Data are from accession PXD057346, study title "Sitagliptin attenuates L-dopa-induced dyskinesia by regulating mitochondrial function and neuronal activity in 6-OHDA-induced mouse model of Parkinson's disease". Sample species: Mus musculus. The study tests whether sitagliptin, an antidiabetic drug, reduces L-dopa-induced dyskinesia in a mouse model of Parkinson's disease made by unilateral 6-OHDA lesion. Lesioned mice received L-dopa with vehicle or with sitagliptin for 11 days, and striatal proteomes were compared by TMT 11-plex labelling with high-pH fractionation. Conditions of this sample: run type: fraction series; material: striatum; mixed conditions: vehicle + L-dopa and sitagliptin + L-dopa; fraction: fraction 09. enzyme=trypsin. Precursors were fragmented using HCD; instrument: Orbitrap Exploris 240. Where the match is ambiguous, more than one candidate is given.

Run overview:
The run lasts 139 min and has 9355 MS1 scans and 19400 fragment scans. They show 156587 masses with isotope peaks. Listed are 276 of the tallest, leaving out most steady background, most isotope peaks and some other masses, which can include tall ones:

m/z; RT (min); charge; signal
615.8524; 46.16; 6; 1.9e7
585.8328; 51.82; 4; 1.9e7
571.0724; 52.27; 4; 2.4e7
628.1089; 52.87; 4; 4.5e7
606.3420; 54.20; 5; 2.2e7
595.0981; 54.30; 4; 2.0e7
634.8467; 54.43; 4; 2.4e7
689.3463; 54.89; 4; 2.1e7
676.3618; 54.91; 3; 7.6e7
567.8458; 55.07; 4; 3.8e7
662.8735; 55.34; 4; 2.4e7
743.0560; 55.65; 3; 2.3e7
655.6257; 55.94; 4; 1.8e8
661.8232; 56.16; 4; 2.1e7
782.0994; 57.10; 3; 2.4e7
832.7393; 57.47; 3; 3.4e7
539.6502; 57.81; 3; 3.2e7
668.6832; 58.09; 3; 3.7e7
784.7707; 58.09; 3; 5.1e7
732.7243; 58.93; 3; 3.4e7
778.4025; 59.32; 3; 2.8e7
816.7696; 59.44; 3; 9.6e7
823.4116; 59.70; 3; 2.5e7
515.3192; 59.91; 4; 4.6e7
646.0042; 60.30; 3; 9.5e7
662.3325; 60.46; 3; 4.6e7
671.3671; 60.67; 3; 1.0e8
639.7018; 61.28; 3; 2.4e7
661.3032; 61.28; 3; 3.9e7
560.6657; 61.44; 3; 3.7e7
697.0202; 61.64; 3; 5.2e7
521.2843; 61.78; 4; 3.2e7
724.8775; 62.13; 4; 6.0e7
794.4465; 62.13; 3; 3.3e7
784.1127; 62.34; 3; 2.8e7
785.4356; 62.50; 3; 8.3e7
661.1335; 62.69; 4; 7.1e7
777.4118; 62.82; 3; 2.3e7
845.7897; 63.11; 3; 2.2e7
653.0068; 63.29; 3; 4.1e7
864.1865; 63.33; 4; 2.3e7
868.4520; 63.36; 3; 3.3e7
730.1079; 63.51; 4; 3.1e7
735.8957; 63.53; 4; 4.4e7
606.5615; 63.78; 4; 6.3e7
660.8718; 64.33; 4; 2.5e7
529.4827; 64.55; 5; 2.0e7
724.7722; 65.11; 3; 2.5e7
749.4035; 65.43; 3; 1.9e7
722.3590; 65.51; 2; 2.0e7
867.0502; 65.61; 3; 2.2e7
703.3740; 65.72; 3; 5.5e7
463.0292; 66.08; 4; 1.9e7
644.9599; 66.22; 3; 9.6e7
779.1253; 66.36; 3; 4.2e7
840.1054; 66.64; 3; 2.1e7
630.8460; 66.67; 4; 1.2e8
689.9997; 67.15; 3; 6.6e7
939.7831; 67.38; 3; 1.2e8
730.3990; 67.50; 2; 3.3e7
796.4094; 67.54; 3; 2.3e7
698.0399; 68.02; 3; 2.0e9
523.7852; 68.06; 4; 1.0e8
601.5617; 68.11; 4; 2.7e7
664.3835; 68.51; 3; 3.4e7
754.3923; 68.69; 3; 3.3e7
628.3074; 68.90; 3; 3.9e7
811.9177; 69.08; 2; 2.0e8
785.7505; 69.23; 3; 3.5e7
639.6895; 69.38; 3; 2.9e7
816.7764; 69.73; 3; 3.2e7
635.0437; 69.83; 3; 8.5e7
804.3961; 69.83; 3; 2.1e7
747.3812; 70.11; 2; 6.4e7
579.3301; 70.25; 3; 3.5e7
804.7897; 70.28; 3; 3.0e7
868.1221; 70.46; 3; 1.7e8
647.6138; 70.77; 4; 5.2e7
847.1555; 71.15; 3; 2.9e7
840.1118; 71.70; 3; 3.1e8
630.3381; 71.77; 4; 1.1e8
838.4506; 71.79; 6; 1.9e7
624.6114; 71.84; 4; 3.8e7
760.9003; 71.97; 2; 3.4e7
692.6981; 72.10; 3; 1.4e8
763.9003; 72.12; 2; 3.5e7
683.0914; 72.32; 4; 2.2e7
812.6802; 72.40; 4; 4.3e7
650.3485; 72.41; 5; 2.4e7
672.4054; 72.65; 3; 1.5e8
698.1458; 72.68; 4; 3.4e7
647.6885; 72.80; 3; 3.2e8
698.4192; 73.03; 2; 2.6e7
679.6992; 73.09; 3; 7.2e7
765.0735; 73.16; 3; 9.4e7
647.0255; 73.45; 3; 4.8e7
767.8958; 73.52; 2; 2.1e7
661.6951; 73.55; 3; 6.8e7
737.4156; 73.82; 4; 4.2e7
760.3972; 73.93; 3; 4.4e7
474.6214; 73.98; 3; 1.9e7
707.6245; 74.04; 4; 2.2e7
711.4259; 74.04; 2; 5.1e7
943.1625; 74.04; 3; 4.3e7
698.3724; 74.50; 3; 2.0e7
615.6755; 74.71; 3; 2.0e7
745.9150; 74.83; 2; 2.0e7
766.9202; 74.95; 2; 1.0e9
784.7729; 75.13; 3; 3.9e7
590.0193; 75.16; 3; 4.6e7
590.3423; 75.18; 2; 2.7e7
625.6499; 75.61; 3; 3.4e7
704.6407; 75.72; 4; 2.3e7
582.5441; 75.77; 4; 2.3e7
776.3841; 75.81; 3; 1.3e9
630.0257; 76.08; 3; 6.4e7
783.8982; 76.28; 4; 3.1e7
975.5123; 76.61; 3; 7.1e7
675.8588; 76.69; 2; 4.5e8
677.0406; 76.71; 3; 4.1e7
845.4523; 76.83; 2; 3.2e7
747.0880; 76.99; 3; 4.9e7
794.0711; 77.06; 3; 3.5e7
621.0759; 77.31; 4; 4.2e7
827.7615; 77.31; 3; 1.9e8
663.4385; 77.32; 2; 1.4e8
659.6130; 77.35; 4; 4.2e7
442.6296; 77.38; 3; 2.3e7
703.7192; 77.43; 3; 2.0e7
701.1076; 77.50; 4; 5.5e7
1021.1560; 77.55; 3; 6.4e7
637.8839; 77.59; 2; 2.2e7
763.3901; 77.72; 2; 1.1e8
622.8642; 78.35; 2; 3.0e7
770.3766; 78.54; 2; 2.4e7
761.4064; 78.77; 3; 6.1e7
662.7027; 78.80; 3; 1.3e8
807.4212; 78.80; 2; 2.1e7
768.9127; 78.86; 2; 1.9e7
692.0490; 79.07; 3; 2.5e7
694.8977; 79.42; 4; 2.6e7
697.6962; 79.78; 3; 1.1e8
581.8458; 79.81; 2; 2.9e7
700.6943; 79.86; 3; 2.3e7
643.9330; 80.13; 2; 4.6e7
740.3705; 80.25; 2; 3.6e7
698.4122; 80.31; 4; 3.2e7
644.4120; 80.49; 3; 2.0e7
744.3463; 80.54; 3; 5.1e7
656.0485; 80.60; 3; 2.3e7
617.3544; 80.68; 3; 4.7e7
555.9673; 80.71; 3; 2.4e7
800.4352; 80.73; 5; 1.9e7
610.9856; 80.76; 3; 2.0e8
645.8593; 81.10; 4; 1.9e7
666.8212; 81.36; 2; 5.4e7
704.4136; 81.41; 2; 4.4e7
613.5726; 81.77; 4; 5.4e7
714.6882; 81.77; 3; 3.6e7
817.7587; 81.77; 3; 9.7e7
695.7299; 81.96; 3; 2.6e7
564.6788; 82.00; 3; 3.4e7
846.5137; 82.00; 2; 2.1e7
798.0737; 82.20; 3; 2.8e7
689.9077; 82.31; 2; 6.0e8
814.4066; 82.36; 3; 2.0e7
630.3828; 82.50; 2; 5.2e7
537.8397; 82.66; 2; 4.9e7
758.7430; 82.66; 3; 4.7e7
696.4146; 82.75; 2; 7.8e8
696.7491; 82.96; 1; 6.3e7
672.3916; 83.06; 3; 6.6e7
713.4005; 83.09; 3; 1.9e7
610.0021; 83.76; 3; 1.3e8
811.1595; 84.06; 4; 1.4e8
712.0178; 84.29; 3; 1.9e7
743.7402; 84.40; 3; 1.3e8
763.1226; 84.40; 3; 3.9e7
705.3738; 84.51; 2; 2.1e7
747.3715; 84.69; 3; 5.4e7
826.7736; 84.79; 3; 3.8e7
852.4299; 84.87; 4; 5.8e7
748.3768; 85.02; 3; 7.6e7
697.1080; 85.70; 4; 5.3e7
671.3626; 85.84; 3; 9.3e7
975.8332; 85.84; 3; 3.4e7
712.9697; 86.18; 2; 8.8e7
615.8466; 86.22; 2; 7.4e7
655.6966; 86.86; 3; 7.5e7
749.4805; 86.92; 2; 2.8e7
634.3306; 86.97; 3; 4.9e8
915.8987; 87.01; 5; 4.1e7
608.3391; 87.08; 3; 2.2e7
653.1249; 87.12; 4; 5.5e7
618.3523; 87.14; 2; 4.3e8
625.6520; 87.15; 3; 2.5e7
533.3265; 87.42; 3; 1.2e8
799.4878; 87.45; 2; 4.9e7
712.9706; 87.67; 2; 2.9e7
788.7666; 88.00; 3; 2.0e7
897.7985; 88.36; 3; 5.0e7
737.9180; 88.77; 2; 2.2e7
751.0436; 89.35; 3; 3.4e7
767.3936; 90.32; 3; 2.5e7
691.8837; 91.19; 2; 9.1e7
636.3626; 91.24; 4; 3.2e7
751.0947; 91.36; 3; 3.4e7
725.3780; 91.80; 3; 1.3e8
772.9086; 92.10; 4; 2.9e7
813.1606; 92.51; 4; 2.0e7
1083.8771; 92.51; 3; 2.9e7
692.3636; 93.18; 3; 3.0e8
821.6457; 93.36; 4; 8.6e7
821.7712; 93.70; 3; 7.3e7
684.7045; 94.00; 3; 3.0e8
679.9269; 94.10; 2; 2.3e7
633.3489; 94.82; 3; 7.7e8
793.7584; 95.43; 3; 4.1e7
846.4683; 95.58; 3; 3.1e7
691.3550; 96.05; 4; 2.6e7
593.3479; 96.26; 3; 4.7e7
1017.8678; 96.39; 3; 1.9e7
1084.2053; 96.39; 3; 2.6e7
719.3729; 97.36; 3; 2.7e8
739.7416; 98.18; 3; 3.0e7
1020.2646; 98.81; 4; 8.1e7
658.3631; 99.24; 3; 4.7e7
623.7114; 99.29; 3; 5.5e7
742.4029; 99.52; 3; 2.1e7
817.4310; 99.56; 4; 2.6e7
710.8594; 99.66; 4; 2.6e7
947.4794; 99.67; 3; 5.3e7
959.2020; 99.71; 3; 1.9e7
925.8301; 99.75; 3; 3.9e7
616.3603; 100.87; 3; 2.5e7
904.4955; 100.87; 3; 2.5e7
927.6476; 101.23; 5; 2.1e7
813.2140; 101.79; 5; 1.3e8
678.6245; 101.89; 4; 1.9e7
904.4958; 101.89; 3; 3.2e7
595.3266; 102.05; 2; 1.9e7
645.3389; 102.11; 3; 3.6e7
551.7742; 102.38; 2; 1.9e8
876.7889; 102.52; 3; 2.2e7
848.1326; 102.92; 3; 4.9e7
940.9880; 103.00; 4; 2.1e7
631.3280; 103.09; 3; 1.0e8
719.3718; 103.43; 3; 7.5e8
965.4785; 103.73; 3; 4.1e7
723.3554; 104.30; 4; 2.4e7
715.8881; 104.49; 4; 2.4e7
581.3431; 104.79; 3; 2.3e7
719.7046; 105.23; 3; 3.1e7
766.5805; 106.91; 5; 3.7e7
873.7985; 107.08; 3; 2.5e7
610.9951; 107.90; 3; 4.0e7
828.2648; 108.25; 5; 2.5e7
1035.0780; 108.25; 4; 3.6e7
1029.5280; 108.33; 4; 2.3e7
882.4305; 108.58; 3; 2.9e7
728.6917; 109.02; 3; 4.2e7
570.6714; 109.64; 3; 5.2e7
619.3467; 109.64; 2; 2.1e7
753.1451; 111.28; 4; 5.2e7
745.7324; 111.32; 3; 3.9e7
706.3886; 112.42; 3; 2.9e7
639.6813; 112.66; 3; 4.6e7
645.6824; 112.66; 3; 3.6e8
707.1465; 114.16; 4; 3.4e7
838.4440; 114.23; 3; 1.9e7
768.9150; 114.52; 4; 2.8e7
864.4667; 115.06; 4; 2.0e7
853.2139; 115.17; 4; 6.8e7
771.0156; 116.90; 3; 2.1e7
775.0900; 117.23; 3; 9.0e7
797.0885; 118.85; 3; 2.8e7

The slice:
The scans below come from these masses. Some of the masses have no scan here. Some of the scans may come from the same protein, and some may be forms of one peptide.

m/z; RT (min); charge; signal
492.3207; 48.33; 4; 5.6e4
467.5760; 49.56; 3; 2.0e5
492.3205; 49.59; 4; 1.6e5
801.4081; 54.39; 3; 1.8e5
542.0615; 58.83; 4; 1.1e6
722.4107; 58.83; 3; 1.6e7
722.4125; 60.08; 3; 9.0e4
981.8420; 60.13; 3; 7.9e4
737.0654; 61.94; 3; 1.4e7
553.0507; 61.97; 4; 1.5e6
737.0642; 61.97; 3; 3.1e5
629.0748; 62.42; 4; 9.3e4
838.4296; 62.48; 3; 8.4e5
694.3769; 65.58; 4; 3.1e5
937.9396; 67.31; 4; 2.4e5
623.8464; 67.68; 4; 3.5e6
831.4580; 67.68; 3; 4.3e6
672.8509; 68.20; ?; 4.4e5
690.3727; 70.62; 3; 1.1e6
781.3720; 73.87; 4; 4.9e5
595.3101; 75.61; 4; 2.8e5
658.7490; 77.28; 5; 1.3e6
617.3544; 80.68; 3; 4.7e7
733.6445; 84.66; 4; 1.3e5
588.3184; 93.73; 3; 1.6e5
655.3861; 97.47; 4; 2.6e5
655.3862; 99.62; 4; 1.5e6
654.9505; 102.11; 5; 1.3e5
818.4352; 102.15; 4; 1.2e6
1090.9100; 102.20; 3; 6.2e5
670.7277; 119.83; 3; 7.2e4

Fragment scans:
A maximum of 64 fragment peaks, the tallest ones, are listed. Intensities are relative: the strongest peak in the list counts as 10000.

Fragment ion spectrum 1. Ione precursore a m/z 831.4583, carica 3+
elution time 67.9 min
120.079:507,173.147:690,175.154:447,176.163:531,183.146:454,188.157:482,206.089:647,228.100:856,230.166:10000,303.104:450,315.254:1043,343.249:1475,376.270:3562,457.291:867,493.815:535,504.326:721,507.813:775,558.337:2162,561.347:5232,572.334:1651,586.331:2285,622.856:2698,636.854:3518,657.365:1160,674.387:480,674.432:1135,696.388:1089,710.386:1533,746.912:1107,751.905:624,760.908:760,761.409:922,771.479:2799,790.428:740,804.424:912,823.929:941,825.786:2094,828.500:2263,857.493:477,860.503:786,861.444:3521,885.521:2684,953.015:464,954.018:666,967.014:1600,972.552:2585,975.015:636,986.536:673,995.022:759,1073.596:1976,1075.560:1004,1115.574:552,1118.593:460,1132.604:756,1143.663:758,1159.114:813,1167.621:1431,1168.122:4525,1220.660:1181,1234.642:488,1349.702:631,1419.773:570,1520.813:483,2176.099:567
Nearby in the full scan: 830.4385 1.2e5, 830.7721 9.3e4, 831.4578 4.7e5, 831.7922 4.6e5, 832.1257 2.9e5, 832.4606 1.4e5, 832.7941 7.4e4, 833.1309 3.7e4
Interpretation: (tmt)-LNEAK(tmt)EEFTSGGPLGQK(tmt) [high]
Source protein: Platelet-activating factor acetylhydrolase IB subunit beta (Pafah1b1, P63005)
Ion assignments: imm F at 120.079, tag ion at 230.166, a1 at 315.254, b1 at 343.249, y1 at 376.270, b2 at 457.291, y2 at 504.326, b5++ at 507.813, a3 at 558.337, y3 at 561.347, b6++ at 572.334, b3 at 586.331, b7++ at 636.854, b4 at 657.365, y4 at 674.432, b8++ at 710.386, b9-H2O++ at 751.905, b9++ at 760.908, b9++ isotope at 761.409, y5 at 771.479, b10++ at 804.424, b11-H2O++ at 823.929, prec-NH3+++ at 825.786, y6 at 828.500, b12++ at 861.444, y7 at 885.521, y14++ at 954.018, y8 at 972.552, b15++ at 995.022, y9 at 1073.596, y16++ at 1075.560, b6 at 1143.663, y10 at 1220.660, y11 at 1349.702, b8 at 1419.773, b9 at 1520.813

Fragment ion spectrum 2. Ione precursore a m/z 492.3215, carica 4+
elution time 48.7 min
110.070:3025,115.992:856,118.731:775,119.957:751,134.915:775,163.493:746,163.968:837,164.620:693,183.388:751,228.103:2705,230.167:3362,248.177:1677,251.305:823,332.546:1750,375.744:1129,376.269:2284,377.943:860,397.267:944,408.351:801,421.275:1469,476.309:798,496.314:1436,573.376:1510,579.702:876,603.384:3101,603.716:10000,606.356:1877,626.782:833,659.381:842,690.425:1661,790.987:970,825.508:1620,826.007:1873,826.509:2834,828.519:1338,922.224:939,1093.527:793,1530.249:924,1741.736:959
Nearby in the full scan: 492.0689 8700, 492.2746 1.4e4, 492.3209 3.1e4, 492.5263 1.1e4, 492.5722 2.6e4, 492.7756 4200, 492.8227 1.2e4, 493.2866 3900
Interpretation: (tmt)-K(tmt)YAGLLEK(tmt)K(tmt) [fairly high]
Source protein: Platelet-activating factor acetylhydrolase IB subunit beta (Pafah1b1, P63005)
Ion assignments: tag ion at 230.167, b2++ at 375.744, y1 at 376.269, b5++ at 496.314, y6++ at 573.376, y8++ at 690.425

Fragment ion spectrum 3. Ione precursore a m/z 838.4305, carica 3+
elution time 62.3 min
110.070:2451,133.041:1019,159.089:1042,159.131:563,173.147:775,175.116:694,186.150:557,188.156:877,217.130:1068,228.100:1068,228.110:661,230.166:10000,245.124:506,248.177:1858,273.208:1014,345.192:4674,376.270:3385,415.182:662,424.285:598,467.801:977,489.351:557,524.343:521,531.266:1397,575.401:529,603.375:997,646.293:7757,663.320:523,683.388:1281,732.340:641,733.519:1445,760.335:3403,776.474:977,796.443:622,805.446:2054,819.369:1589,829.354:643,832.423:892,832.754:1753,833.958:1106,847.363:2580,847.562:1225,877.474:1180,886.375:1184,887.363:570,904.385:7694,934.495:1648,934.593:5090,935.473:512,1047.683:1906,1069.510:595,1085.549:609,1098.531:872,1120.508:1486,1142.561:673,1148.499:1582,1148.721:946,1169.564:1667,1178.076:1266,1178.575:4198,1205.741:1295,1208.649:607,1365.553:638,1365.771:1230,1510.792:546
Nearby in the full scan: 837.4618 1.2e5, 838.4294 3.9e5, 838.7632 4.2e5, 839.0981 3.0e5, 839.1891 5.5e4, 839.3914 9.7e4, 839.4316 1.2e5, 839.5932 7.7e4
Interpretation: (tmt)-DWDNSGPFC(cam)GTISNK(tmt)K(tmt) [high]
Source protein: Protein PALS2 (Pals2, Q9JLB0)
Ion assignments: imm C(cam) at 133.041, imm W at 159.089, int(PF-CO) at 217.130, tag ion at 230.166, int(PF) at 245.124, b1 at 345.192, y1 at 376.270, y3++ at 424.285, y4++ at 467.801, y5++ at 524.343, b2 at 531.266, y7++ at 603.375, b3 at 646.293, y8++ at 683.388, a4 at 732.340, y2 at 733.519, b4 at 760.335, y10-H2O++ at 796.443, y10++ at 805.446, a5 at 819.369, b5-H2O at 829.354, prec-H2O+++ at 832.423, prec-NH3+++ at 832.754, y11++ at 833.958, b5 at 847.363, y3 at 847.562, y12++ at 877.474, b6-H2O at 886.375, b6-NH3 at 887.363, b6 at 904.385, y13++ at 934.495, y4 at 934.593, y5 at 1047.683, b15++ at 1069.510, a8 at 1120.508, b8 at 1148.499, y6 at 1148.721, y7 at 1205.741, b10 at 1365.553, y8 at 1365.771

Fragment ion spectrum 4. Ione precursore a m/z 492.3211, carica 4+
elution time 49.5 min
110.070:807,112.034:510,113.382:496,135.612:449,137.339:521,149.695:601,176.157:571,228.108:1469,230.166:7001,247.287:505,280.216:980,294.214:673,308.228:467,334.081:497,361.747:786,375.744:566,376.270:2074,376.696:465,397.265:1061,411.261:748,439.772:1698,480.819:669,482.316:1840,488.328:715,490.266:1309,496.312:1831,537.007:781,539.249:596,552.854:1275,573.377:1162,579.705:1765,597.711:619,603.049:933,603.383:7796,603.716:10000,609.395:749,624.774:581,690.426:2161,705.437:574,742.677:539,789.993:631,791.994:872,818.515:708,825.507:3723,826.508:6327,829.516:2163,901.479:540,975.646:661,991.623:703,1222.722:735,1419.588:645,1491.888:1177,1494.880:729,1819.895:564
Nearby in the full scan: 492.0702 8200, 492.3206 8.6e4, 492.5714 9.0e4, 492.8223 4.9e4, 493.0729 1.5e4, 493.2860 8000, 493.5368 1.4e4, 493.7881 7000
Same precursor as scan 2. Shared peaks include scan 2's b2++, b5++, y1, y6++ and y8++.
Interpretation: (tmt)-K(tmt)YAGLLEK(tmt)K(tmt) [high]
Source protein: Platelet-activating factor acetylhydrolase IB subunit beta (Pafah1b1, P63005)
Ion assignments: tag ion at 230.166, b1++ at 294.214, b2++ at 375.744, y1 at 376.270, b3++ at 411.261, b4++ at 439.772, y4++ at 488.328, b5++ at 496.312, b6++ at 552.854, y6++ at 573.377, y8++ at 690.426, y4 at 975.646, b5 at 991.623

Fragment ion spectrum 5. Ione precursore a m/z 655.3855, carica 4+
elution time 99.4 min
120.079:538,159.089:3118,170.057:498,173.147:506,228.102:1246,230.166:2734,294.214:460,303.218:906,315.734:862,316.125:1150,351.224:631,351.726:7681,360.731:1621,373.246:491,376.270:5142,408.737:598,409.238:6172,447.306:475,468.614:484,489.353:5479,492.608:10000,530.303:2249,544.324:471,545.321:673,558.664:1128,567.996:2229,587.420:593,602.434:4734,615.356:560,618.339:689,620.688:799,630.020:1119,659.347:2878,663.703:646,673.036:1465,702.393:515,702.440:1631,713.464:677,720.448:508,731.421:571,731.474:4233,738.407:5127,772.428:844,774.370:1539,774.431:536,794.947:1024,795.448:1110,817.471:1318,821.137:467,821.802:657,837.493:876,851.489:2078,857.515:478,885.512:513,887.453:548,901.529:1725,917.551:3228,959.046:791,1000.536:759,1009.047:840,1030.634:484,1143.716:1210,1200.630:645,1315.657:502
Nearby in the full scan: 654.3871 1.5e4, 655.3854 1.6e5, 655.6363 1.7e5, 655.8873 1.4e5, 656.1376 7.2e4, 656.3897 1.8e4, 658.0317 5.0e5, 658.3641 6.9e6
Interpretation: (tmt)-K(tmt)N(deam)N(deam)GK(tmt)EDLIWEILK(tmt) [high]
Source protein: Serotransferrin (Tf, Q921I1)
Ion assignments: imm W at 159.089, tag ion at 230.166, b1++ at 294.214, int(WE) at 316.125, b2++ at 351.726, y1 at 376.270, b3++ at 409.238, y2 at 489.353, b7+++ at 492.608, b8+++ at 530.303, int(GK(tmt)E) at 544.324, b9+++ at 567.996, b1 at 587.420, y3 at 602.434, b10+++ at 630.020, int(N(deam)GK(tmt)E) at 659.347, b11+++ at 673.036, b2 at 702.440, y4-H2O at 713.464, y4 at 731.474, b7++ at 738.407, b8++ at 794.947, b8++ isotope at 795.448, b3 at 817.471, b9++ at 851.489, y11++ at 901.529, y5 at 917.551, y12++ at 959.046, b11-NH3++ at 1000.536, b11++ at 1009.047, y6 at 1030.634, y7 at 1143.716

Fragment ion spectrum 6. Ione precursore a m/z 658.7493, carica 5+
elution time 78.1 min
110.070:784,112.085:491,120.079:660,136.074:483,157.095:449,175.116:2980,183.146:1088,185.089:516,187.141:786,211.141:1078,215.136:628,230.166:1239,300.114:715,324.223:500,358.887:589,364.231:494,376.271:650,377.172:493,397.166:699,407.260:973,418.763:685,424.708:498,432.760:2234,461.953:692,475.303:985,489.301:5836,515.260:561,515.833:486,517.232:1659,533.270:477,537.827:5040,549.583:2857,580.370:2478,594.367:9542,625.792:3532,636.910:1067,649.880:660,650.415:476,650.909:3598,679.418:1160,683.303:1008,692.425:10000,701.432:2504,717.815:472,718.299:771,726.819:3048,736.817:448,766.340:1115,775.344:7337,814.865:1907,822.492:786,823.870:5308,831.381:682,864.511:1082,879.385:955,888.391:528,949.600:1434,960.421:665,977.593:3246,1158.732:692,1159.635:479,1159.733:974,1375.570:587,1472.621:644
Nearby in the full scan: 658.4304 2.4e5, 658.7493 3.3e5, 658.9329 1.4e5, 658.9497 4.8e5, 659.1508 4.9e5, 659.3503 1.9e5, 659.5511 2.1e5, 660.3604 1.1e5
Interpretation: (tmt)-LRVEHLPLLTIEPPSDSSVELSDRSDR [high]
Source protein: IQ motif and SEC7 domain-containing protein 1 (Iqsec1, Q8R0S2)
Ion assignments: imm H at 110.070, imm R-NH3 at 112.085, int(PS-CO) at 157.095, y1 at 175.116, int(LP-CO) at 183.146, int(PS) at 185.089, int(LT-CO) at 187.141, int(LP) at 211.141, int(LT) at 215.136, tag ion at 230.166, int(PSD) at 300.114, int(LPL) at 324.223, b7+++ at 358.887, b4++ at 364.231, y3 at 377.172, int(PPSD) at 397.166, y7++ at 424.708, b5++ at 432.760, b6++ at 489.301, y4-H2O at 515.260, y14+++ at 517.232, y4 at 533.270, b7++ at 537.827, y15+++ at 549.583, b8++ at 594.367, y11++ at 625.792, b9++ at 650.909, y12++ at 683.303, b10-H2O++ at 692.425, b10++ at 701.432, y13-H2O++ at 717.815, y6-NH3 at 718.299, y13++ at 726.819, y14-H2O++ at 766.340, y14++ at 775.344, y15-H2O++ at 814.865, b12++ at 822.492, y15++ at 823.870, y7-NH3 at 831.381, b5 at 864.511, y16-H2O++ at 879.385, y16++ at 888.391, a6 at 949.600, y8-NH3 at 960.421, b6 at 977.593

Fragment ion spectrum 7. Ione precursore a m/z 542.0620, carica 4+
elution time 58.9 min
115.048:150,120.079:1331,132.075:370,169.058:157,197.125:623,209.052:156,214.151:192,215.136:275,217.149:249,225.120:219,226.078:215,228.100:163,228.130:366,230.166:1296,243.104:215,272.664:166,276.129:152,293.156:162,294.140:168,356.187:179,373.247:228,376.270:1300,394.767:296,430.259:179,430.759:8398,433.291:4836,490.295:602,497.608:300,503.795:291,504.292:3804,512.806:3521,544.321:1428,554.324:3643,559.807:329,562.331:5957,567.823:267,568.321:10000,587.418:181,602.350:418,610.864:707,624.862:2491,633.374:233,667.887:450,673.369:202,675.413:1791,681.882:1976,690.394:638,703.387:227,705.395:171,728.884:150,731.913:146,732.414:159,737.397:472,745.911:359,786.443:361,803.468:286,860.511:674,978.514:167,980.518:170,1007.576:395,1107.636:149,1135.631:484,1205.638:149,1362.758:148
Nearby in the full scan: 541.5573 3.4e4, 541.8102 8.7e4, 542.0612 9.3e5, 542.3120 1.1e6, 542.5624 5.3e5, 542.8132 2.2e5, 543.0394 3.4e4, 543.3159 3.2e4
Interpretation: (tmt)-K(tmt)GTDFQLNQLEGK(tmt) [high]
Source protein: Serotransferrin (Tf, Q921I1)
Ion assignments: imm F at 120.079, y2++ at 217.149, int(LN) at 228.130, tag ion at 230.166, int(NQ) at 243.104, y3-H2O++ at 272.664, int(FQ) at 276.129, int(QLN) at 356.187, b3++ at 373.247, y1 at 376.270, b4++ at 430.759, y2 at 433.291, b5++ at 504.292, y3-H2O at 544.321, b6-NH3++ at 559.807, y3 at 562.331, b6++ at 568.321, b1 at 587.418, b7++ at 624.862, b8-NH3++ at 673.369, y4 at 675.413, b8++ at 681.882, b9-NH3++ at 737.397, b9++ at 745.911, y5-NH3 at 786.443, y5 at 803.468, b4 at 860.511, b5 at 1007.576, a6 at 1107.636, b6 at 1135.631, b8 at 1362.758

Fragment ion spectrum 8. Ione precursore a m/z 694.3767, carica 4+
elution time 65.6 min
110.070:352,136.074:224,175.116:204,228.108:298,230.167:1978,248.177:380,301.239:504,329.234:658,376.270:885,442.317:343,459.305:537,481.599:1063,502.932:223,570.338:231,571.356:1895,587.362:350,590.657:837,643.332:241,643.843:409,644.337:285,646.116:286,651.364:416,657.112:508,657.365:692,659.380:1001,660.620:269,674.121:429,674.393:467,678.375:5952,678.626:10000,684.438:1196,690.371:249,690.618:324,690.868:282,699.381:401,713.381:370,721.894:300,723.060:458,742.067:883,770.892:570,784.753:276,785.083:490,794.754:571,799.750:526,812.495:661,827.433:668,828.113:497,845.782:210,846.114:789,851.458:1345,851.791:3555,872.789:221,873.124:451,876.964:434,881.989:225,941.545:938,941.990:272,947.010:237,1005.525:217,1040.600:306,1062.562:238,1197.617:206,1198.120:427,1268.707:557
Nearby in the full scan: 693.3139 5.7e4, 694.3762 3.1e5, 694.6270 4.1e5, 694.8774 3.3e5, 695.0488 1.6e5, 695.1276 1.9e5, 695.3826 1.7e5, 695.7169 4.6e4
Interpretation: (tmt)-VLELQEVIDRQAREQSQM(ox)K(tmt) [high]
Source protein: Liprin-alpha 1 (Ppfia1, B8QI33)
Ion assignments: tag ion at 230.167, a1 at 301.239, b1 at 329.234, y1 at 376.270, b2 at 442.317, y2-CH4SO at 459.305, y10+++ at 502.932, b3 at 571.356, y3-CH4SO at 587.362, y3 at 651.364, y4-CH4SO at 674.393, prec-CH4SO++++ at 678.375, prec-CH4SO++++ isotope at 678.626, b4 at 684.438, b5 at 812.495, b13-NH3++ at 881.989, b6 at 941.545, b7 at 1040.600, b16++ at 1062.562, b9 at 1268.707

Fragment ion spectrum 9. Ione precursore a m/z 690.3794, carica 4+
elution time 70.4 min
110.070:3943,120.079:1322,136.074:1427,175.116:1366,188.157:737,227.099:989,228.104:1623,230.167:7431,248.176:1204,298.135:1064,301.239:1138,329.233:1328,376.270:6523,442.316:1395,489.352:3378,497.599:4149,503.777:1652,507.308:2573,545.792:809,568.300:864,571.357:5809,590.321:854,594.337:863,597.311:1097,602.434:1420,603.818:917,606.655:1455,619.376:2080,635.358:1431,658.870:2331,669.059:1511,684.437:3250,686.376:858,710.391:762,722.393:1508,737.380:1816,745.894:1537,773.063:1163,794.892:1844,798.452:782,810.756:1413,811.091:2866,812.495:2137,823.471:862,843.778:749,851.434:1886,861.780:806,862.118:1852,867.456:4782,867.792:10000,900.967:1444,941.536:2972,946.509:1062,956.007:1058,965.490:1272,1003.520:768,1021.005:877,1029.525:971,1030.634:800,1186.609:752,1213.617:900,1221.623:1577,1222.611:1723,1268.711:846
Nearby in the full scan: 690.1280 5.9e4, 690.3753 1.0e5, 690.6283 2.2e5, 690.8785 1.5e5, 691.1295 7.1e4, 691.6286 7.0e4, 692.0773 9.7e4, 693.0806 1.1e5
Relative to scan 8, the neutral mass is about 15.99 Da lighter. Shared peaks include scan 8's b1, b2, b3, b4, b5, b6, b9 and y1. Moved by the same mass, divided by the ion's charge: scan 8's y10+++ to 497.599.
Interpretation: (tmt)-VLELQEVIDRQAREQSQMK(tmt) [high]
Source protein: Liprin-alpha 1 (Ppfia1, B8QI33)
Ion assignments: tag ion at 230.167, a1 at 301.239, b1 at 329.233, y1 at 376.270, b2 at 442.316, y10+++ at 497.599, y2 at 507.308, y7++ at 568.300, b3 at 571.357, y8++ at 603.818, y13+++ at 606.655, b4 at 684.437, y4 at 722.393, y10-NH3++ at 737.380, y10++ at 745.894, y17+++ at 773.063, y11-NH3++ at 794.892, y18+++ at 810.756, y18+++ isotope at 811.091, b5 at 812.495, y12-NH3++ at 851.434, y13-NH3++ at 900.967, b6 at 941.536, b14-NH3++ at 946.509, y14-NH3++ at 965.490, y15-NH3++ at 1029.525, b9 at 1268.711

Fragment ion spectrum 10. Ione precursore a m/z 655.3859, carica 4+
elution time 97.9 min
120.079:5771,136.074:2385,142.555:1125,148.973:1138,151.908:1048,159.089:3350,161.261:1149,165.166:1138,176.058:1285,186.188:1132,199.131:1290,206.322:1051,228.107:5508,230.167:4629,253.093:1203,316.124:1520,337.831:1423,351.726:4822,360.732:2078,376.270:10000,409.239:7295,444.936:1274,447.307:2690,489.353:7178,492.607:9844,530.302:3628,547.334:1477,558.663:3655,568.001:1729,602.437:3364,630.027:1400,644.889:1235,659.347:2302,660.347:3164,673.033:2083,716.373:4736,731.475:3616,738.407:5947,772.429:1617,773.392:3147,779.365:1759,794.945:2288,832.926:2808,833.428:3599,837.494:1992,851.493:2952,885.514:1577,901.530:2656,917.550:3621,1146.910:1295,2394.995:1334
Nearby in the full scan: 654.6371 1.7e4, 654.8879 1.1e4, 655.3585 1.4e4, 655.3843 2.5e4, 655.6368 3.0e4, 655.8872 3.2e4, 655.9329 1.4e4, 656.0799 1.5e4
Same precursor as scan 5, but 2 min earlier. The peaks in common include scan 5's b10+++, b11+++, y1, y2, y3, y4, y5 and y11++.
Interpretation: (tmt)-K(tmt)N(deam)N(deam)GK(tmt)EDLIWEILK(tmt) [high]
Source protein: Serotransferrin (Tf, Q921I1)
Ion assignments: imm W at 159.089, tag ion at 230.167, int(WE) at 316.124, b2++ at 351.726, y1 at 376.270, b3++ at 409.239, y2 at 489.353, b7+++ at 492.607, b8+++ at 530.302, b9+++ at 568.001, y3 at 602.437, b10+++ at 630.027, int(N(deam)GK(tmt)E) at 659.347, b11+++ at 673.033, y4 at 731.475, b7++ at 738.407, b8++ at 794.945, b9++ at 851.493, y11++ at 901.530, y5 at 917.550

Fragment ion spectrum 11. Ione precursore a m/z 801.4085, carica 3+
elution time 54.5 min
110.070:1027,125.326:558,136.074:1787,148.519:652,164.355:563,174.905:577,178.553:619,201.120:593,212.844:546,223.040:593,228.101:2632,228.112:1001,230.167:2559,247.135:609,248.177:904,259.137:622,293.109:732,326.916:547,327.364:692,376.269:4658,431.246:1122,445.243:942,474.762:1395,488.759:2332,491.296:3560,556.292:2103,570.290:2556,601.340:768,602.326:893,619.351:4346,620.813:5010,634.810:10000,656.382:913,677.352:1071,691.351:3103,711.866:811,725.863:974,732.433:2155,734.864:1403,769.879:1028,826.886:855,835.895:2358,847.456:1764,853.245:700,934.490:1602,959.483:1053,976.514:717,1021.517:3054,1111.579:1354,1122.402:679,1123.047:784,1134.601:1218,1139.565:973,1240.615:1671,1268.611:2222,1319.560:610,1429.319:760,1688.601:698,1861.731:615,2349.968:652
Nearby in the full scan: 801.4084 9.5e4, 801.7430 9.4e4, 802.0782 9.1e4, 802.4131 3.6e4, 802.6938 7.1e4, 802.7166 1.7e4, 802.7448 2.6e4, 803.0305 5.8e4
Interpretation: (tmt)-SRSLSESYELSSDLQDK(tmt) [high]
Source protein: IQ motif and SEC7 domain-containing protein 1 (Iqsec1, Q8R0S2)
Ion assignments: imm Y at 136.074, int(SL) at 201.120, tag ion at 230.167, int(YE) at 293.109, y1 at 376.269, b6++ at 445.243, b7++ at 488.759, y2 at 491.296, b8++ at 570.290, y3-H2O at 601.340, y3-NH3 at 602.326, y3 at 619.351, b9++ at 634.810, b4-NH3 at 656.382, b10++ at 691.351, b11-H2O++ at 725.863, y4 at 732.433, b11++ at 734.864, b13-H2O++ at 826.886, b13++ at 835.895, y5 at 847.456, y6 at 934.490, b7-NH3 at 959.483, b7 at 976.514, y7 at 1021.517, a8 at 1111.579, y8 at 1134.601, b8 at 1139.565, a9 at 1240.615, b9 at 1268.611

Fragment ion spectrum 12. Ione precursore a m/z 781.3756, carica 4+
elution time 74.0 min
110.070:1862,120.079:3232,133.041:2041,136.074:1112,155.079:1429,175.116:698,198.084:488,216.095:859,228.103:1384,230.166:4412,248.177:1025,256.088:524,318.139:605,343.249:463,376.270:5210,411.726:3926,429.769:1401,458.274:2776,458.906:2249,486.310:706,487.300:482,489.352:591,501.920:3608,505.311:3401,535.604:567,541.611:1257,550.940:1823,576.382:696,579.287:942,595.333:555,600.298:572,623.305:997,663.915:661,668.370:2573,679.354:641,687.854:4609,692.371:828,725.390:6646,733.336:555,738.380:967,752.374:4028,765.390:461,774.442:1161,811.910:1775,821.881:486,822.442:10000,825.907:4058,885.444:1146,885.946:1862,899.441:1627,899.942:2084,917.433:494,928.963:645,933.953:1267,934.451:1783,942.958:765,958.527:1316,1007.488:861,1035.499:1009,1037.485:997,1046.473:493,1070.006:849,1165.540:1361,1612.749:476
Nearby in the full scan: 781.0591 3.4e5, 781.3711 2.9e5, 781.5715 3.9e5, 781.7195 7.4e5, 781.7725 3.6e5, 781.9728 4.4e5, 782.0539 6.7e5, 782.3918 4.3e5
Interpretation: (tmt)-IN(deam)HC(cam)K(tmt)FDEFFSQGC(cam)APGYEK(tmt) [high]
Source protein: Serotransferrin (Tf, Q921I1)
Ion assignments: imm H at 110.070, imm F at 120.079, imm C(cam) at 133.041, imm Y at 136.074, int(PG) at 155.079, int(SQ-H2O) at 198.084, int(SQ) at 216.095, tag ion at 230.166, int(PGY) at 318.139, b1 at 343.249, y1 at 376.270, y5++ at 411.726, b2 at 458.274, b7+++ at 458.906, y2-H2O at 487.300, b8+++ at 501.920, y2 at 505.311, b9+++ at 550.940, b3 at 595.333, y3 at 668.370, b7++ at 687.854, y4 at 725.390, b8++ at 752.374, y5 at 822.442, b9++ at 825.907, b10++ at 899.441, b10++ isotope at 899.942, b11-H2O++ at 933.953, b11-NH3++ at 934.451, b11++ at 942.958, b13++ at 1035.499

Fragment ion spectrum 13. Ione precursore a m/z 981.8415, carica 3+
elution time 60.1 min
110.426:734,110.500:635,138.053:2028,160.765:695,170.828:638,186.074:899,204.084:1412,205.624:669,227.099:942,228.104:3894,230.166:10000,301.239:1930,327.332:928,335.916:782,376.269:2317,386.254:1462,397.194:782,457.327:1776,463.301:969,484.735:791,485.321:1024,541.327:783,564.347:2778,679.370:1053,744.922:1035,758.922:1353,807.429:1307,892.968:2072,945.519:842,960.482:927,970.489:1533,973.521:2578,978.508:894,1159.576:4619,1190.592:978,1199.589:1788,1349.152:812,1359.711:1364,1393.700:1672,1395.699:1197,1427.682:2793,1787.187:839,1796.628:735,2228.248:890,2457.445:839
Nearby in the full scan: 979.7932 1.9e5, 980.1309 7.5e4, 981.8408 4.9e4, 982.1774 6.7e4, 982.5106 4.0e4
Interpretation: (tmt)-VGVGTC(cam)GIADK(tmt)PMTQYQDTSK(tmt) [high]
Source protein: Survival of motor neuron-related-splicing factor 30 (Smndc1, Q8BGT7)
Ion assignments: tag ion at 230.166, a1 at 301.239, y1 at 376.269, b2 at 386.254, a3 at 457.327, y2 at 463.301, b3 at 485.321, y3 at 564.347, y4 at 679.370, b11++ at 758.922, y5 at 807.429, y11++ at 892.968, a8 at 945.519, y6 at 970.489, b8 at 973.521, b15-H2O++ at 978.508, b10 at 1159.576, b18++ at 1190.592, y8 at 1199.589, y10 at 1427.682

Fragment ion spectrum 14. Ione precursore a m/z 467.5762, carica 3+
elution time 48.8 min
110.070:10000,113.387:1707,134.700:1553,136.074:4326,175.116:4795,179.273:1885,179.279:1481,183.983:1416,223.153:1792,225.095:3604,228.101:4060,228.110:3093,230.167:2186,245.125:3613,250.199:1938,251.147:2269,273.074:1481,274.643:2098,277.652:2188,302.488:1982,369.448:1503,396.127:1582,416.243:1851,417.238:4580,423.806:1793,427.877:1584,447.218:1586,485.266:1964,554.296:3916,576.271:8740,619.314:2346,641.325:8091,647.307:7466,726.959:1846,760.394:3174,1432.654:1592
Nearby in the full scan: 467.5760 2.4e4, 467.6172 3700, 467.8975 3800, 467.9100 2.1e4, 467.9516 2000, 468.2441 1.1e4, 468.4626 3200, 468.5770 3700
Interpretation: (tmt)-WC(cam)ALSHLER [high]
Source protein: Serotransferrin (Tf, Q921I1)
Ion assignments: imm H at 110.070, y1 at 175.116, int(HL-CO) at 223.153, int(SH) at 225.095, tag ion at 230.167, int(HL) at 251.147, y4++ at 277.652, b1 at 416.243, y3 at 417.238, y4 at 554.296, b2 at 576.271, a3 at 619.314, y5 at 641.325, b3 at 647.307, b4 at 760.394

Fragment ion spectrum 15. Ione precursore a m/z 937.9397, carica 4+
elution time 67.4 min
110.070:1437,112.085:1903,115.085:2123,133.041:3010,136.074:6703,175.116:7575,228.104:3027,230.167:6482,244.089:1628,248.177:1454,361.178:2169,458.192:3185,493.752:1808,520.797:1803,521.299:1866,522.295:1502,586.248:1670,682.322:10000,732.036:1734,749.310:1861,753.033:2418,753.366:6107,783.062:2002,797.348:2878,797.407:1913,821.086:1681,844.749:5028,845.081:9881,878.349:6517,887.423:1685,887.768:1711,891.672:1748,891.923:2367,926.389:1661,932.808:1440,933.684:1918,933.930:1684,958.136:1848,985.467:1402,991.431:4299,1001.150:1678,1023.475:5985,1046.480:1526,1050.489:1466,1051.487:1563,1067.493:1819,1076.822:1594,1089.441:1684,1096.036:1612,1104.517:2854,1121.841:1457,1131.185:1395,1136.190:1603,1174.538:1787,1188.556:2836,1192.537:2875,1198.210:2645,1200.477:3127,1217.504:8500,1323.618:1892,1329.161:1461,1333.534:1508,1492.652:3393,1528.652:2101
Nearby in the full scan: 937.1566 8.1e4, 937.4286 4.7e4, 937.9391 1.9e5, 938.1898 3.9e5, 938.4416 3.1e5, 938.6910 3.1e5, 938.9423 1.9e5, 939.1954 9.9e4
Interpretation: ADRDQYELLC(cam)LDNTRK(tmt)PVDQYEDC(cam)YLAR [high]
Source protein: Serotransferrin (Tf, Q921I1)
Ion assignments: imm R-NH3 at 112.085, imm C(cam) at 133.041, imm Y at 136.074, y1 at 175.116, tag ion at 230.167, int(DQ) at 244.089, b4 at 458.192, y4 at 522.295, b5 at 586.248, y5 at 682.322, b6 at 749.310, y16+++ at 753.033, y16+++ isotope at 753.366, y6 at 797.348, b19+++ at 844.749, b19+++ isotope at 845.081, b7 at 878.349, y7 at 926.389, prec-NH3++++ at 933.684, prec-NH3++++ isotope at 933.930, b8 at 991.431, y8 at 1089.441, b9 at 1104.517, y25+++ at 1136.190, y9-NH3 at 1200.477, y9 at 1217.504, b12 at 1492.652, y12 at 1528.652

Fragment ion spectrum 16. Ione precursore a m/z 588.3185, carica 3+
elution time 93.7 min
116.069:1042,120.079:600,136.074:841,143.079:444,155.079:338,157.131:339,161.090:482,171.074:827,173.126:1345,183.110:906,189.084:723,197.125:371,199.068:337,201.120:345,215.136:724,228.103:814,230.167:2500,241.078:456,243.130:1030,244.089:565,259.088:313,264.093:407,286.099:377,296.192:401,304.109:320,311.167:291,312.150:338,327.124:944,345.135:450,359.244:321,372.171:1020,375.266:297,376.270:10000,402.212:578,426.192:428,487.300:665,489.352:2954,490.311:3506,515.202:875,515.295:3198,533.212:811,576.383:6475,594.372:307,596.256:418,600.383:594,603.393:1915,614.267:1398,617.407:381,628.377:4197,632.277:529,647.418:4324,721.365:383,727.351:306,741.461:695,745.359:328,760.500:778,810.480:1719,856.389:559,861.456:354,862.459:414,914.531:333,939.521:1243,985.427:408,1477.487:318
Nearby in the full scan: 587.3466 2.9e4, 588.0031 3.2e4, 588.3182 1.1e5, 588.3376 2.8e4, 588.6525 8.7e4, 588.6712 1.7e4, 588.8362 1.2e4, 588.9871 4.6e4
Interpretation: STDQTVLEELASIK(tmt) [high]
Source protein: Ran-binding protein 9 (Ranbp9, P69566)
Ion assignments: a2 at 161.090, b2-H2O at 171.074, int(TV-CO) at 173.126, int(TV-H2O) at 183.110, b2 at 189.084, int(TV) at 201.120, int(LE-CO) at 215.136, tag ion at 230.167, int(EE-H2O) at 241.078, int(LE) at 243.130, int(DQ) at 244.089, int(EE) at 259.088, b3-H2O at 286.099, b3 at 304.109, int(TDQ-H2O) at 327.124, int(TDQ) at 345.135, y1-NH3 at 359.244, int(LEE) at 372.171, y1 at 376.270, y2 at 489.352, b5-H2O at 515.202, b5 at 533.212, y3 at 576.383, b6-H2O at 614.267, b6 at 632.277, y4 at 647.418, b7-H2O at 727.351, b7 at 745.359, y5 at 760.500, b8-H2O at 856.389, b9-H2O at 985.427

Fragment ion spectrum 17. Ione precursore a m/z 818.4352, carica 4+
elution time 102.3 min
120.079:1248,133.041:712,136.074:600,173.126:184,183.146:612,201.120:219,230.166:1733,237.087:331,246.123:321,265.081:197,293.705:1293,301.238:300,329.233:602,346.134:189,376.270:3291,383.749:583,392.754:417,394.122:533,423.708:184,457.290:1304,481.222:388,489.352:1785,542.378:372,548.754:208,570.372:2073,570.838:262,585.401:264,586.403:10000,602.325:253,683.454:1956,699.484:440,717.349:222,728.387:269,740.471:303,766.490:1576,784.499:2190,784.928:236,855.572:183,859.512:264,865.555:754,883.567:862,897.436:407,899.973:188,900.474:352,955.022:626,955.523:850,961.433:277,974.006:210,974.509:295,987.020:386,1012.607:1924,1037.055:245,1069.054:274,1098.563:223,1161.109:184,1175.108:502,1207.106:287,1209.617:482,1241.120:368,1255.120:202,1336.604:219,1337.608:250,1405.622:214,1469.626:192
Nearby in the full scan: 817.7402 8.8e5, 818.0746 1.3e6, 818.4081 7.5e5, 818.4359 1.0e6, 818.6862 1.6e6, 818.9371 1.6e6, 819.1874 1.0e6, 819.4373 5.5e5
Interpretation: (tmt)-VQLLTVEPM(ox)DK(tmt)EDYFEC(cam)IPLK(tmt) [high]
Source protein: Calmin (Clmn, Q8C5W0)
Ion assignments: imm F at 120.079, imm C(cam) at 133.041, imm Y at 136.074, int(TV-CO) at 173.126, int(TV) at 201.120, tag ion at 230.166, y3++ at 293.705, a1 at 301.238, b1 at 329.233, y1 at 376.270, b2 at 457.290, y2 at 489.352, a3 at 542.378, b3 at 570.372, y3 at 586.403, int(DK(tmt)E) at 602.325, b4 at 683.454, y4 at 699.484, int(DK(tmt)ED) at 717.349, b5-H2O at 766.490, b5 at 784.499, a6 at 855.572, y5 at 859.512, b6-H2O at 865.555, b6 at 883.567, int(PM(ox)DK(tmt)ED) at 961.433, b13++ at 987.020, b7 at 1012.607

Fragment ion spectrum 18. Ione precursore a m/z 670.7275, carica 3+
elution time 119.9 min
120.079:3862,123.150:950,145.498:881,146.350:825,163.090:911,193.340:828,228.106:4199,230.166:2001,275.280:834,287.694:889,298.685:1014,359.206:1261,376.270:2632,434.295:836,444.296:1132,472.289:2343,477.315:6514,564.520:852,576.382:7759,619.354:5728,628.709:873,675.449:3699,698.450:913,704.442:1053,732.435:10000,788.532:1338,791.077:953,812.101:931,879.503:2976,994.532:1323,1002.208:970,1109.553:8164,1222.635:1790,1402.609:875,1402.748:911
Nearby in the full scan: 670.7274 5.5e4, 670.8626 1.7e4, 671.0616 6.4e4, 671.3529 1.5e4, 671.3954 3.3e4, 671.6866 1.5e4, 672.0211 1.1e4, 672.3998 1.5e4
Interpretation: (tmt)-EIFLFN(deam)DLLVVTK(tmt) [high]
Source protein: IQ motif and SEC7 domain-containing protein 1 (Iqsec1, Q8R0S2)
Ion assignments: imm F at 120.079, tag ion at 230.166, b1 at 359.206, y1 at 376.270, a2 at 444.296, b2 at 472.289, y2 at 477.315, y3 at 576.382, b3 at 619.354, y4 at 675.449, a4 at 704.442, b4 at 732.435, y5 at 788.532, b5 at 879.503, b6 at 994.532, b7 at 1109.553, b8 at 1222.635

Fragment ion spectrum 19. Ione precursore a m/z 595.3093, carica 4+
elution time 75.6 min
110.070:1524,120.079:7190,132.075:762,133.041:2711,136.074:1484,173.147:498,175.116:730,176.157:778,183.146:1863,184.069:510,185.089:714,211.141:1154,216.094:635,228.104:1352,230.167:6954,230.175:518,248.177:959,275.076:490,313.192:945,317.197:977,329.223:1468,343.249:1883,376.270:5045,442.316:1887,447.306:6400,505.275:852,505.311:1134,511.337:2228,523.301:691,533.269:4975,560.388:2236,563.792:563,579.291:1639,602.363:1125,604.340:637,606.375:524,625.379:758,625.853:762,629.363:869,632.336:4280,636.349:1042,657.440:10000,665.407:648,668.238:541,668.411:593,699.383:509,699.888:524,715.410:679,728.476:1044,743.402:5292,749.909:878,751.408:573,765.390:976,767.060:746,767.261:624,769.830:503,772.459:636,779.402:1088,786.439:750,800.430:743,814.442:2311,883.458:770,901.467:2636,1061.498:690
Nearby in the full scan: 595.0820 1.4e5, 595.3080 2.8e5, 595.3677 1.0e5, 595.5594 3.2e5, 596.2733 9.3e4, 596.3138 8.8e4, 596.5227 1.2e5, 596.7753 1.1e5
Interpretation: unassigned

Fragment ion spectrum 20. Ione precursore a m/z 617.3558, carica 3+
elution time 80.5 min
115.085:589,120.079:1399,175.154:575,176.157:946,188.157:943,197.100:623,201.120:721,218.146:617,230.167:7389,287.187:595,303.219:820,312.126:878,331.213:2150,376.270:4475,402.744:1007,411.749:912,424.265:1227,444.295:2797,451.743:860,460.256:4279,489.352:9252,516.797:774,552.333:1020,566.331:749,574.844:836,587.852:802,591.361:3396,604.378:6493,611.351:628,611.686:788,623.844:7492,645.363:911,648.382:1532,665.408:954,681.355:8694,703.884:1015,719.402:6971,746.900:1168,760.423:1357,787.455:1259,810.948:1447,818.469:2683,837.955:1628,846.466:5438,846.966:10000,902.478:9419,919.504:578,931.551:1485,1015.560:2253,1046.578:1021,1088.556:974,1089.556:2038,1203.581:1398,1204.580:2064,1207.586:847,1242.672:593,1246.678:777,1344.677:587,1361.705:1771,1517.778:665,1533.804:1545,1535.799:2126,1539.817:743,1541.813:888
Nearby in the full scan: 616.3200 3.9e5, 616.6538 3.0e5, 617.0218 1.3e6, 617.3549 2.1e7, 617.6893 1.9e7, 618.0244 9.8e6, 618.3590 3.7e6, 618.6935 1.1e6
Interpretation: (tmt)-TLFGRDLVDDLK(tmt) [high]
Source protein: Annexin A5 (Anxa5, P48036)
Ion assignments: imm F at 120.079, tag ion at 230.167, a1 at 303.219, b1 at 331.213, y1 at 376.270, b5++ at 402.744, b2 at 444.295, b6-NH3++ at 451.743, b6++ at 460.256, y2 at 489.352, b7++ at 516.797, b8++ at 566.331, b3 at 591.361, y3 at 604.378, prec-H2O+++ at 611.351, prec-H2O+++ isotope at 611.686, b9++ at 623.844, b4 at 648.382, b10++ at 681.355, y10++ at 703.884, y4 at 719.402, y11++ at 760.423, b5-NH3 at 787.455, y5 at 818.469, b6-NH3 at 902.478, b6 at 919.504, y6 at 931.551, b7-NH3 at 1015.560, y7 at 1046.578, y9-NH3 at 1242.672, b9 at 1246.678, b10-NH3 at 1344.677, b10 at 1361.705

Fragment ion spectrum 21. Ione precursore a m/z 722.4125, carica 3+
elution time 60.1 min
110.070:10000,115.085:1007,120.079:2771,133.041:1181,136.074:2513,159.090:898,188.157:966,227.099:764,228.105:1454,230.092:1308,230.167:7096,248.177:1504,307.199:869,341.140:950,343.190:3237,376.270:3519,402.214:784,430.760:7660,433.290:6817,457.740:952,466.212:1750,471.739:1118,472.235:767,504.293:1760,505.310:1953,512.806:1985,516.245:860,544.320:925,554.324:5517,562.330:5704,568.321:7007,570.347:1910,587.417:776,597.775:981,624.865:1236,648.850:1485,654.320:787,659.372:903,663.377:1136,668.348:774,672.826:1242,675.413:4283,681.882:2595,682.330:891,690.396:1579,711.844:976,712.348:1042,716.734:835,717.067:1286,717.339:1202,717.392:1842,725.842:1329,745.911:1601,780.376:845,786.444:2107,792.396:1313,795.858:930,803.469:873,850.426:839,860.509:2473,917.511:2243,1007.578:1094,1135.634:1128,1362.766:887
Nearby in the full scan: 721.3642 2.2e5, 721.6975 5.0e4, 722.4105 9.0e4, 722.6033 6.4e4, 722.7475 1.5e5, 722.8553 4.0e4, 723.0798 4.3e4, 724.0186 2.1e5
The same neutral mass as scan 7, in a different charge state. Shared peaks include scan 7's b8, b8++, b9++, y1, y2, y3, y4 and y5.
Interpretation: (tmt)-K(tmt)GTDFQLNQLEGK(tmt) [high]
Source protein: Serotransferrin (Tf, Q921I1)
Ion assignments: imm F at 120.079, tag ion at 230.167, y1 at 376.270, b4++ at 430.760, y2 at 433.290, b5++ at 504.293, y3-H2O at 544.320, y3 at 562.330, b6++ at 568.321, b1 at 587.417, b7++ at 624.865, y4 at 675.413, b8++ at 681.882, prec-NH3+++ at 716.734, prec-NH3+++ isotope at 717.067, b9++ at 745.911, y5-NH3 at 786.444, y5 at 803.469, b4 at 860.509, y6 at 917.511, b5 at 1007.578, b6 at 1135.634, b8 at 1362.766

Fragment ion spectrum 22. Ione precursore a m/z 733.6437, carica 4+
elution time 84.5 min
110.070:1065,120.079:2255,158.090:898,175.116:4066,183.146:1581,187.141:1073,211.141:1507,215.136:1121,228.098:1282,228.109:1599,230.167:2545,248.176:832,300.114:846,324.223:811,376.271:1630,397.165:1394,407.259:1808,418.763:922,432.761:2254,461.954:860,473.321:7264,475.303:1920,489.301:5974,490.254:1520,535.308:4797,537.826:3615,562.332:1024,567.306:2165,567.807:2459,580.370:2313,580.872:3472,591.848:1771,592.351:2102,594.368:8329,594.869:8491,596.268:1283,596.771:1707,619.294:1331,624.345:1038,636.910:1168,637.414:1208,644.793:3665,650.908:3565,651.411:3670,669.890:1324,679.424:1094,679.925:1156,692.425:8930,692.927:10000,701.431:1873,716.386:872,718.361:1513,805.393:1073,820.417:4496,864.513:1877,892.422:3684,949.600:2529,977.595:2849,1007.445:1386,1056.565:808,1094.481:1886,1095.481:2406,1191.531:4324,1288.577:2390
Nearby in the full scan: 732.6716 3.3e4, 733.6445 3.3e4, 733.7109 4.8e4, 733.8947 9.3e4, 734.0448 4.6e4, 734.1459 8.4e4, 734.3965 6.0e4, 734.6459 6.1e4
Compared with scan 6, this peptide measures about 358.16 Da lighter. Shared peaks include that scan's b5++, b6, b6++, b7++, b8++, b9++, b10++ and y1. Moved by the same mass, divided by the ion's charge: that scan's y14++ to 596.268 (y11++ here), y15++ to 644.793 (y12++ here).
Interpretation: (tmt)-LRVEHLPLLTIEPPSDSSVELSDR [high]
Source protein: IQ motif and SEC7 domain-containing protein 1 (Iqsec1, Q8R0S2)
Ion assignments: imm H at 110.070, y1-NH3 at 158.090, y1 at 175.116, int(LP-CO) at 183.146, int(LT-CO) at 187.141, int(LP) at 211.141, int(LT) at 215.136, tag ion at 230.167, int(PSD) at 300.114, int(LPL) at 324.223, int(PPSD) at 397.165, b5++ at 432.761, b6++ at 489.301, y4 at 490.254, b7++ at 537.826, b8++ at 594.368, b8++ isotope at 594.869, y11++ at 596.268, y11++ isotope at 596.771, y5 at 619.294, y12++ at 644.793, b9++ at 650.908, b9++ isotope at 651.411, b10-H2O++ at 692.425, b10-H2O++ isotope at 692.927, b10++ at 701.431, y6 at 718.361, y7 at 805.393, b5 at 864.513, y8 at 892.422, a6 at 949.600, b6 at 977.595, y9 at 1007.445, y10 at 1094.481, y10 isotope at 1095.481, y11 at 1191.531, y12 at 1288.577

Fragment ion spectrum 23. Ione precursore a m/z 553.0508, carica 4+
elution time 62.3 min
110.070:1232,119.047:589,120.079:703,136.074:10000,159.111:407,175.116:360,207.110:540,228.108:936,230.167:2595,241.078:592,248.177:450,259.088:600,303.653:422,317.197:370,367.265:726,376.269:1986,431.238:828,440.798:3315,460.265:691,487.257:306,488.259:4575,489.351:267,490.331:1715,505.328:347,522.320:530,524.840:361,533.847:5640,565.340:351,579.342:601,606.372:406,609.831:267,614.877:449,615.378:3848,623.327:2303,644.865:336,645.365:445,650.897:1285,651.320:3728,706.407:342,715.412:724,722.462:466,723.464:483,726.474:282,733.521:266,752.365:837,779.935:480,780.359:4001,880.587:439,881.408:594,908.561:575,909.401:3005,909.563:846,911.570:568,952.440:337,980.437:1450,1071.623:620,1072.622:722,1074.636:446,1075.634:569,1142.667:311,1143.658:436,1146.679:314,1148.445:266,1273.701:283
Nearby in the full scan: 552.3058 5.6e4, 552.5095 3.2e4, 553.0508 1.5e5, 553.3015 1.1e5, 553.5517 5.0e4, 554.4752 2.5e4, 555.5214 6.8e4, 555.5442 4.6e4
Interpretation: (tmt)-SNGYEEAYSVFK(tmt)K(tmt) [high]
Source protein: Platelet-activating factor acetylhydrolase IB subunit beta (Pafah1b1, P63005)
Ion assignments: imm F at 120.079, imm Y at 136.074, tag ion at 230.167, int(EE-H2O) at 241.078, int(EE) at 259.088, b1 at 317.197, y2++ at 367.265, y1 at 376.269, b2 at 431.238, y3++ at 440.798, a3 at 460.265, b3 at 488.259, y4++ at 490.331, int(FK(tmt)) at 505.328, y5-H2O++ at 524.840, y5++ at 533.847, y6-H2O++ at 606.372, y6++ at 615.378, a4 at 623.327, y7++ at 650.897, b4 at 651.320, y8-H2O++ at 706.407, y8++ at 715.412, y2 at 733.521, a5 at 752.365, y9++ at 779.935, b5 at 780.359, y3 at 880.587, a6 at 881.408, b6 at 909.401, a7 at 952.440, b7 at 980.437

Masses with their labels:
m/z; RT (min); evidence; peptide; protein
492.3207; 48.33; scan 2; (tmt)-K(tmt)YAGLLEK(tmt)K(tmt); Pafah1b1
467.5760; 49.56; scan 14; (tmt)-WC(cam)ALSHLER; Tf
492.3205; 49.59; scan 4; (tmt)-K(tmt)YAGLLEK(tmt)K(tmt); Pafah1b1
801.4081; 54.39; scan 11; (tmt)-SRSLSESYELSSDLQDK(tmt); Iqsec1
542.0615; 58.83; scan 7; (tmt)-K(tmt)GTDFQLNQLEGK(tmt); Tf
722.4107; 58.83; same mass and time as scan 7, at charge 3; (tmt)-K(tmt)GTDFQLNQLEGK(tmt); Tf
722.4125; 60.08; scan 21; (tmt)-K(tmt)GTDFQLNQLEGK(tmt); Tf
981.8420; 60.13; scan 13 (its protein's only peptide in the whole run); (tmt)-VGVGTC(cam)GIADK(tmt)PMTQYQDTSK(tmt); Smndc1 (rests on one peptide)
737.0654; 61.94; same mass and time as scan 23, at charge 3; (tmt)-SNGYEEAYSVFK(tmt)K(tmt); Pafah1b1
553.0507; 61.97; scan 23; (tmt)-SNGYEEAYSVFK(tmt)K(tmt); Pafah1b1
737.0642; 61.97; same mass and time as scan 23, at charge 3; (tmt)-SNGYEEAYSVFK(tmt)K(tmt); Pafah1b1
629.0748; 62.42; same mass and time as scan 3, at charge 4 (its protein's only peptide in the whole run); (tmt)-DWDNSGPFC(cam)GTISNK(tmt)K(tmt); Pals2 (rests on one peptide)
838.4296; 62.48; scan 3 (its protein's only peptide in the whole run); (tmt)-DWDNSGPFC(cam)GTISNK(tmt)K(tmt); Pals2 (rests on one peptide)
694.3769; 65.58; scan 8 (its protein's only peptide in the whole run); (tmt)-VLELQEVIDRQAREQSQM(ox)K(tmt); Ppfia1 (rests on one peptide)
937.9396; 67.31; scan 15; ADRDQYELLC(cam)LDNTRK(tmt)PVDQYEDC(cam)YLAR; Tf
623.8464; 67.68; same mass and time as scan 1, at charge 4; (tmt)-LNEAK(tmt)EEFTSGGPLGQK(tmt); Pafah1b1
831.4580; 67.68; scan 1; (tmt)-LNEAK(tmt)EEFTSGGPLGQK(tmt); Pafah1b1
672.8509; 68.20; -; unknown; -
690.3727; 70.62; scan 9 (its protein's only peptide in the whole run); (tmt)-VLELQEVIDRQAREQSQMK(tmt); Ppfia1 (rests on one peptide)
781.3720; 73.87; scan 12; (tmt)-IN(deam)HC(cam)K(tmt)FDEFFSQGC(cam)APGYEK(tmt); Tf
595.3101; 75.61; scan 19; unknown; -
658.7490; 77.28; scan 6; (tmt)-LRVEHLPLLTIEPPSDSSVELSDRSDR; Iqsec1
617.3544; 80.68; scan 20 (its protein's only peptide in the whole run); (tmt)-TLFGRDLVDDLK(tmt); Anxa5 (rests on one peptide)
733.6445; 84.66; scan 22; (tmt)-LRVEHLPLLTIEPPSDSSVELSDR; Iqsec1
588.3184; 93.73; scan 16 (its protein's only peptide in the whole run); STDQTVLEELASIK(tmt); Ranbp9 (rests on one peptide)
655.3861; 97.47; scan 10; (tmt)-K(tmt)N(deam)N(deam)GK(tmt)EDLIWEILK(tmt); Tf
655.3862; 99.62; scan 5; (tmt)-K(tmt)N(deam)N(deam)GK(tmt)EDLIWEILK(tmt); Tf
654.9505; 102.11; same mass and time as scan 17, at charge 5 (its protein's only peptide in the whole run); (tmt)-VQLLTVEPM(ox)DK(tmt)EDYFEC(cam)IPLK(tmt); Clmn (rests on one peptide)
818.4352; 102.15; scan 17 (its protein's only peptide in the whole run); (tmt)-VQLLTVEPM(ox)DK(tmt)EDYFEC(cam)IPLK(tmt); Clmn (rests on one peptide)
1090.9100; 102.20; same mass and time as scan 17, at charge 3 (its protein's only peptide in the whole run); (tmt)-VQLLTVEPM(ox)DK(tmt)EDYFEC(cam)IPLK(tmt); Clmn (rests on one peptide)
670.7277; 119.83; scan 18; (tmt)-EIFLFN(deam)DLLVVTK(tmt); Iqsec1

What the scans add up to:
- Scans 1, 2, 4 and 23: 3 peptides of Platelet-activating factor acetylhydrolase IB subunit beta (Pafah1b1, P63005). These scans cover residues 21-33, 46-54 and 72-88 of its 410 residues.
- Scans 5, 7, 10, 12, 14, 15 and 21: 5 peptides of Serotransferrin (Tf, Q921I1). These scans cover residues 122-134, 237-264, 274-287, 362-370 and 493-512 of its 697 residues.
- Scans 6, 11, 18 and 22: 4 peptides of IQ motif and SEC7 domain-containing protein 1 (Iqsec1, Q8R0S2). These scans cover residues 102-118, 370-396 and 775-787 of its 961 residues.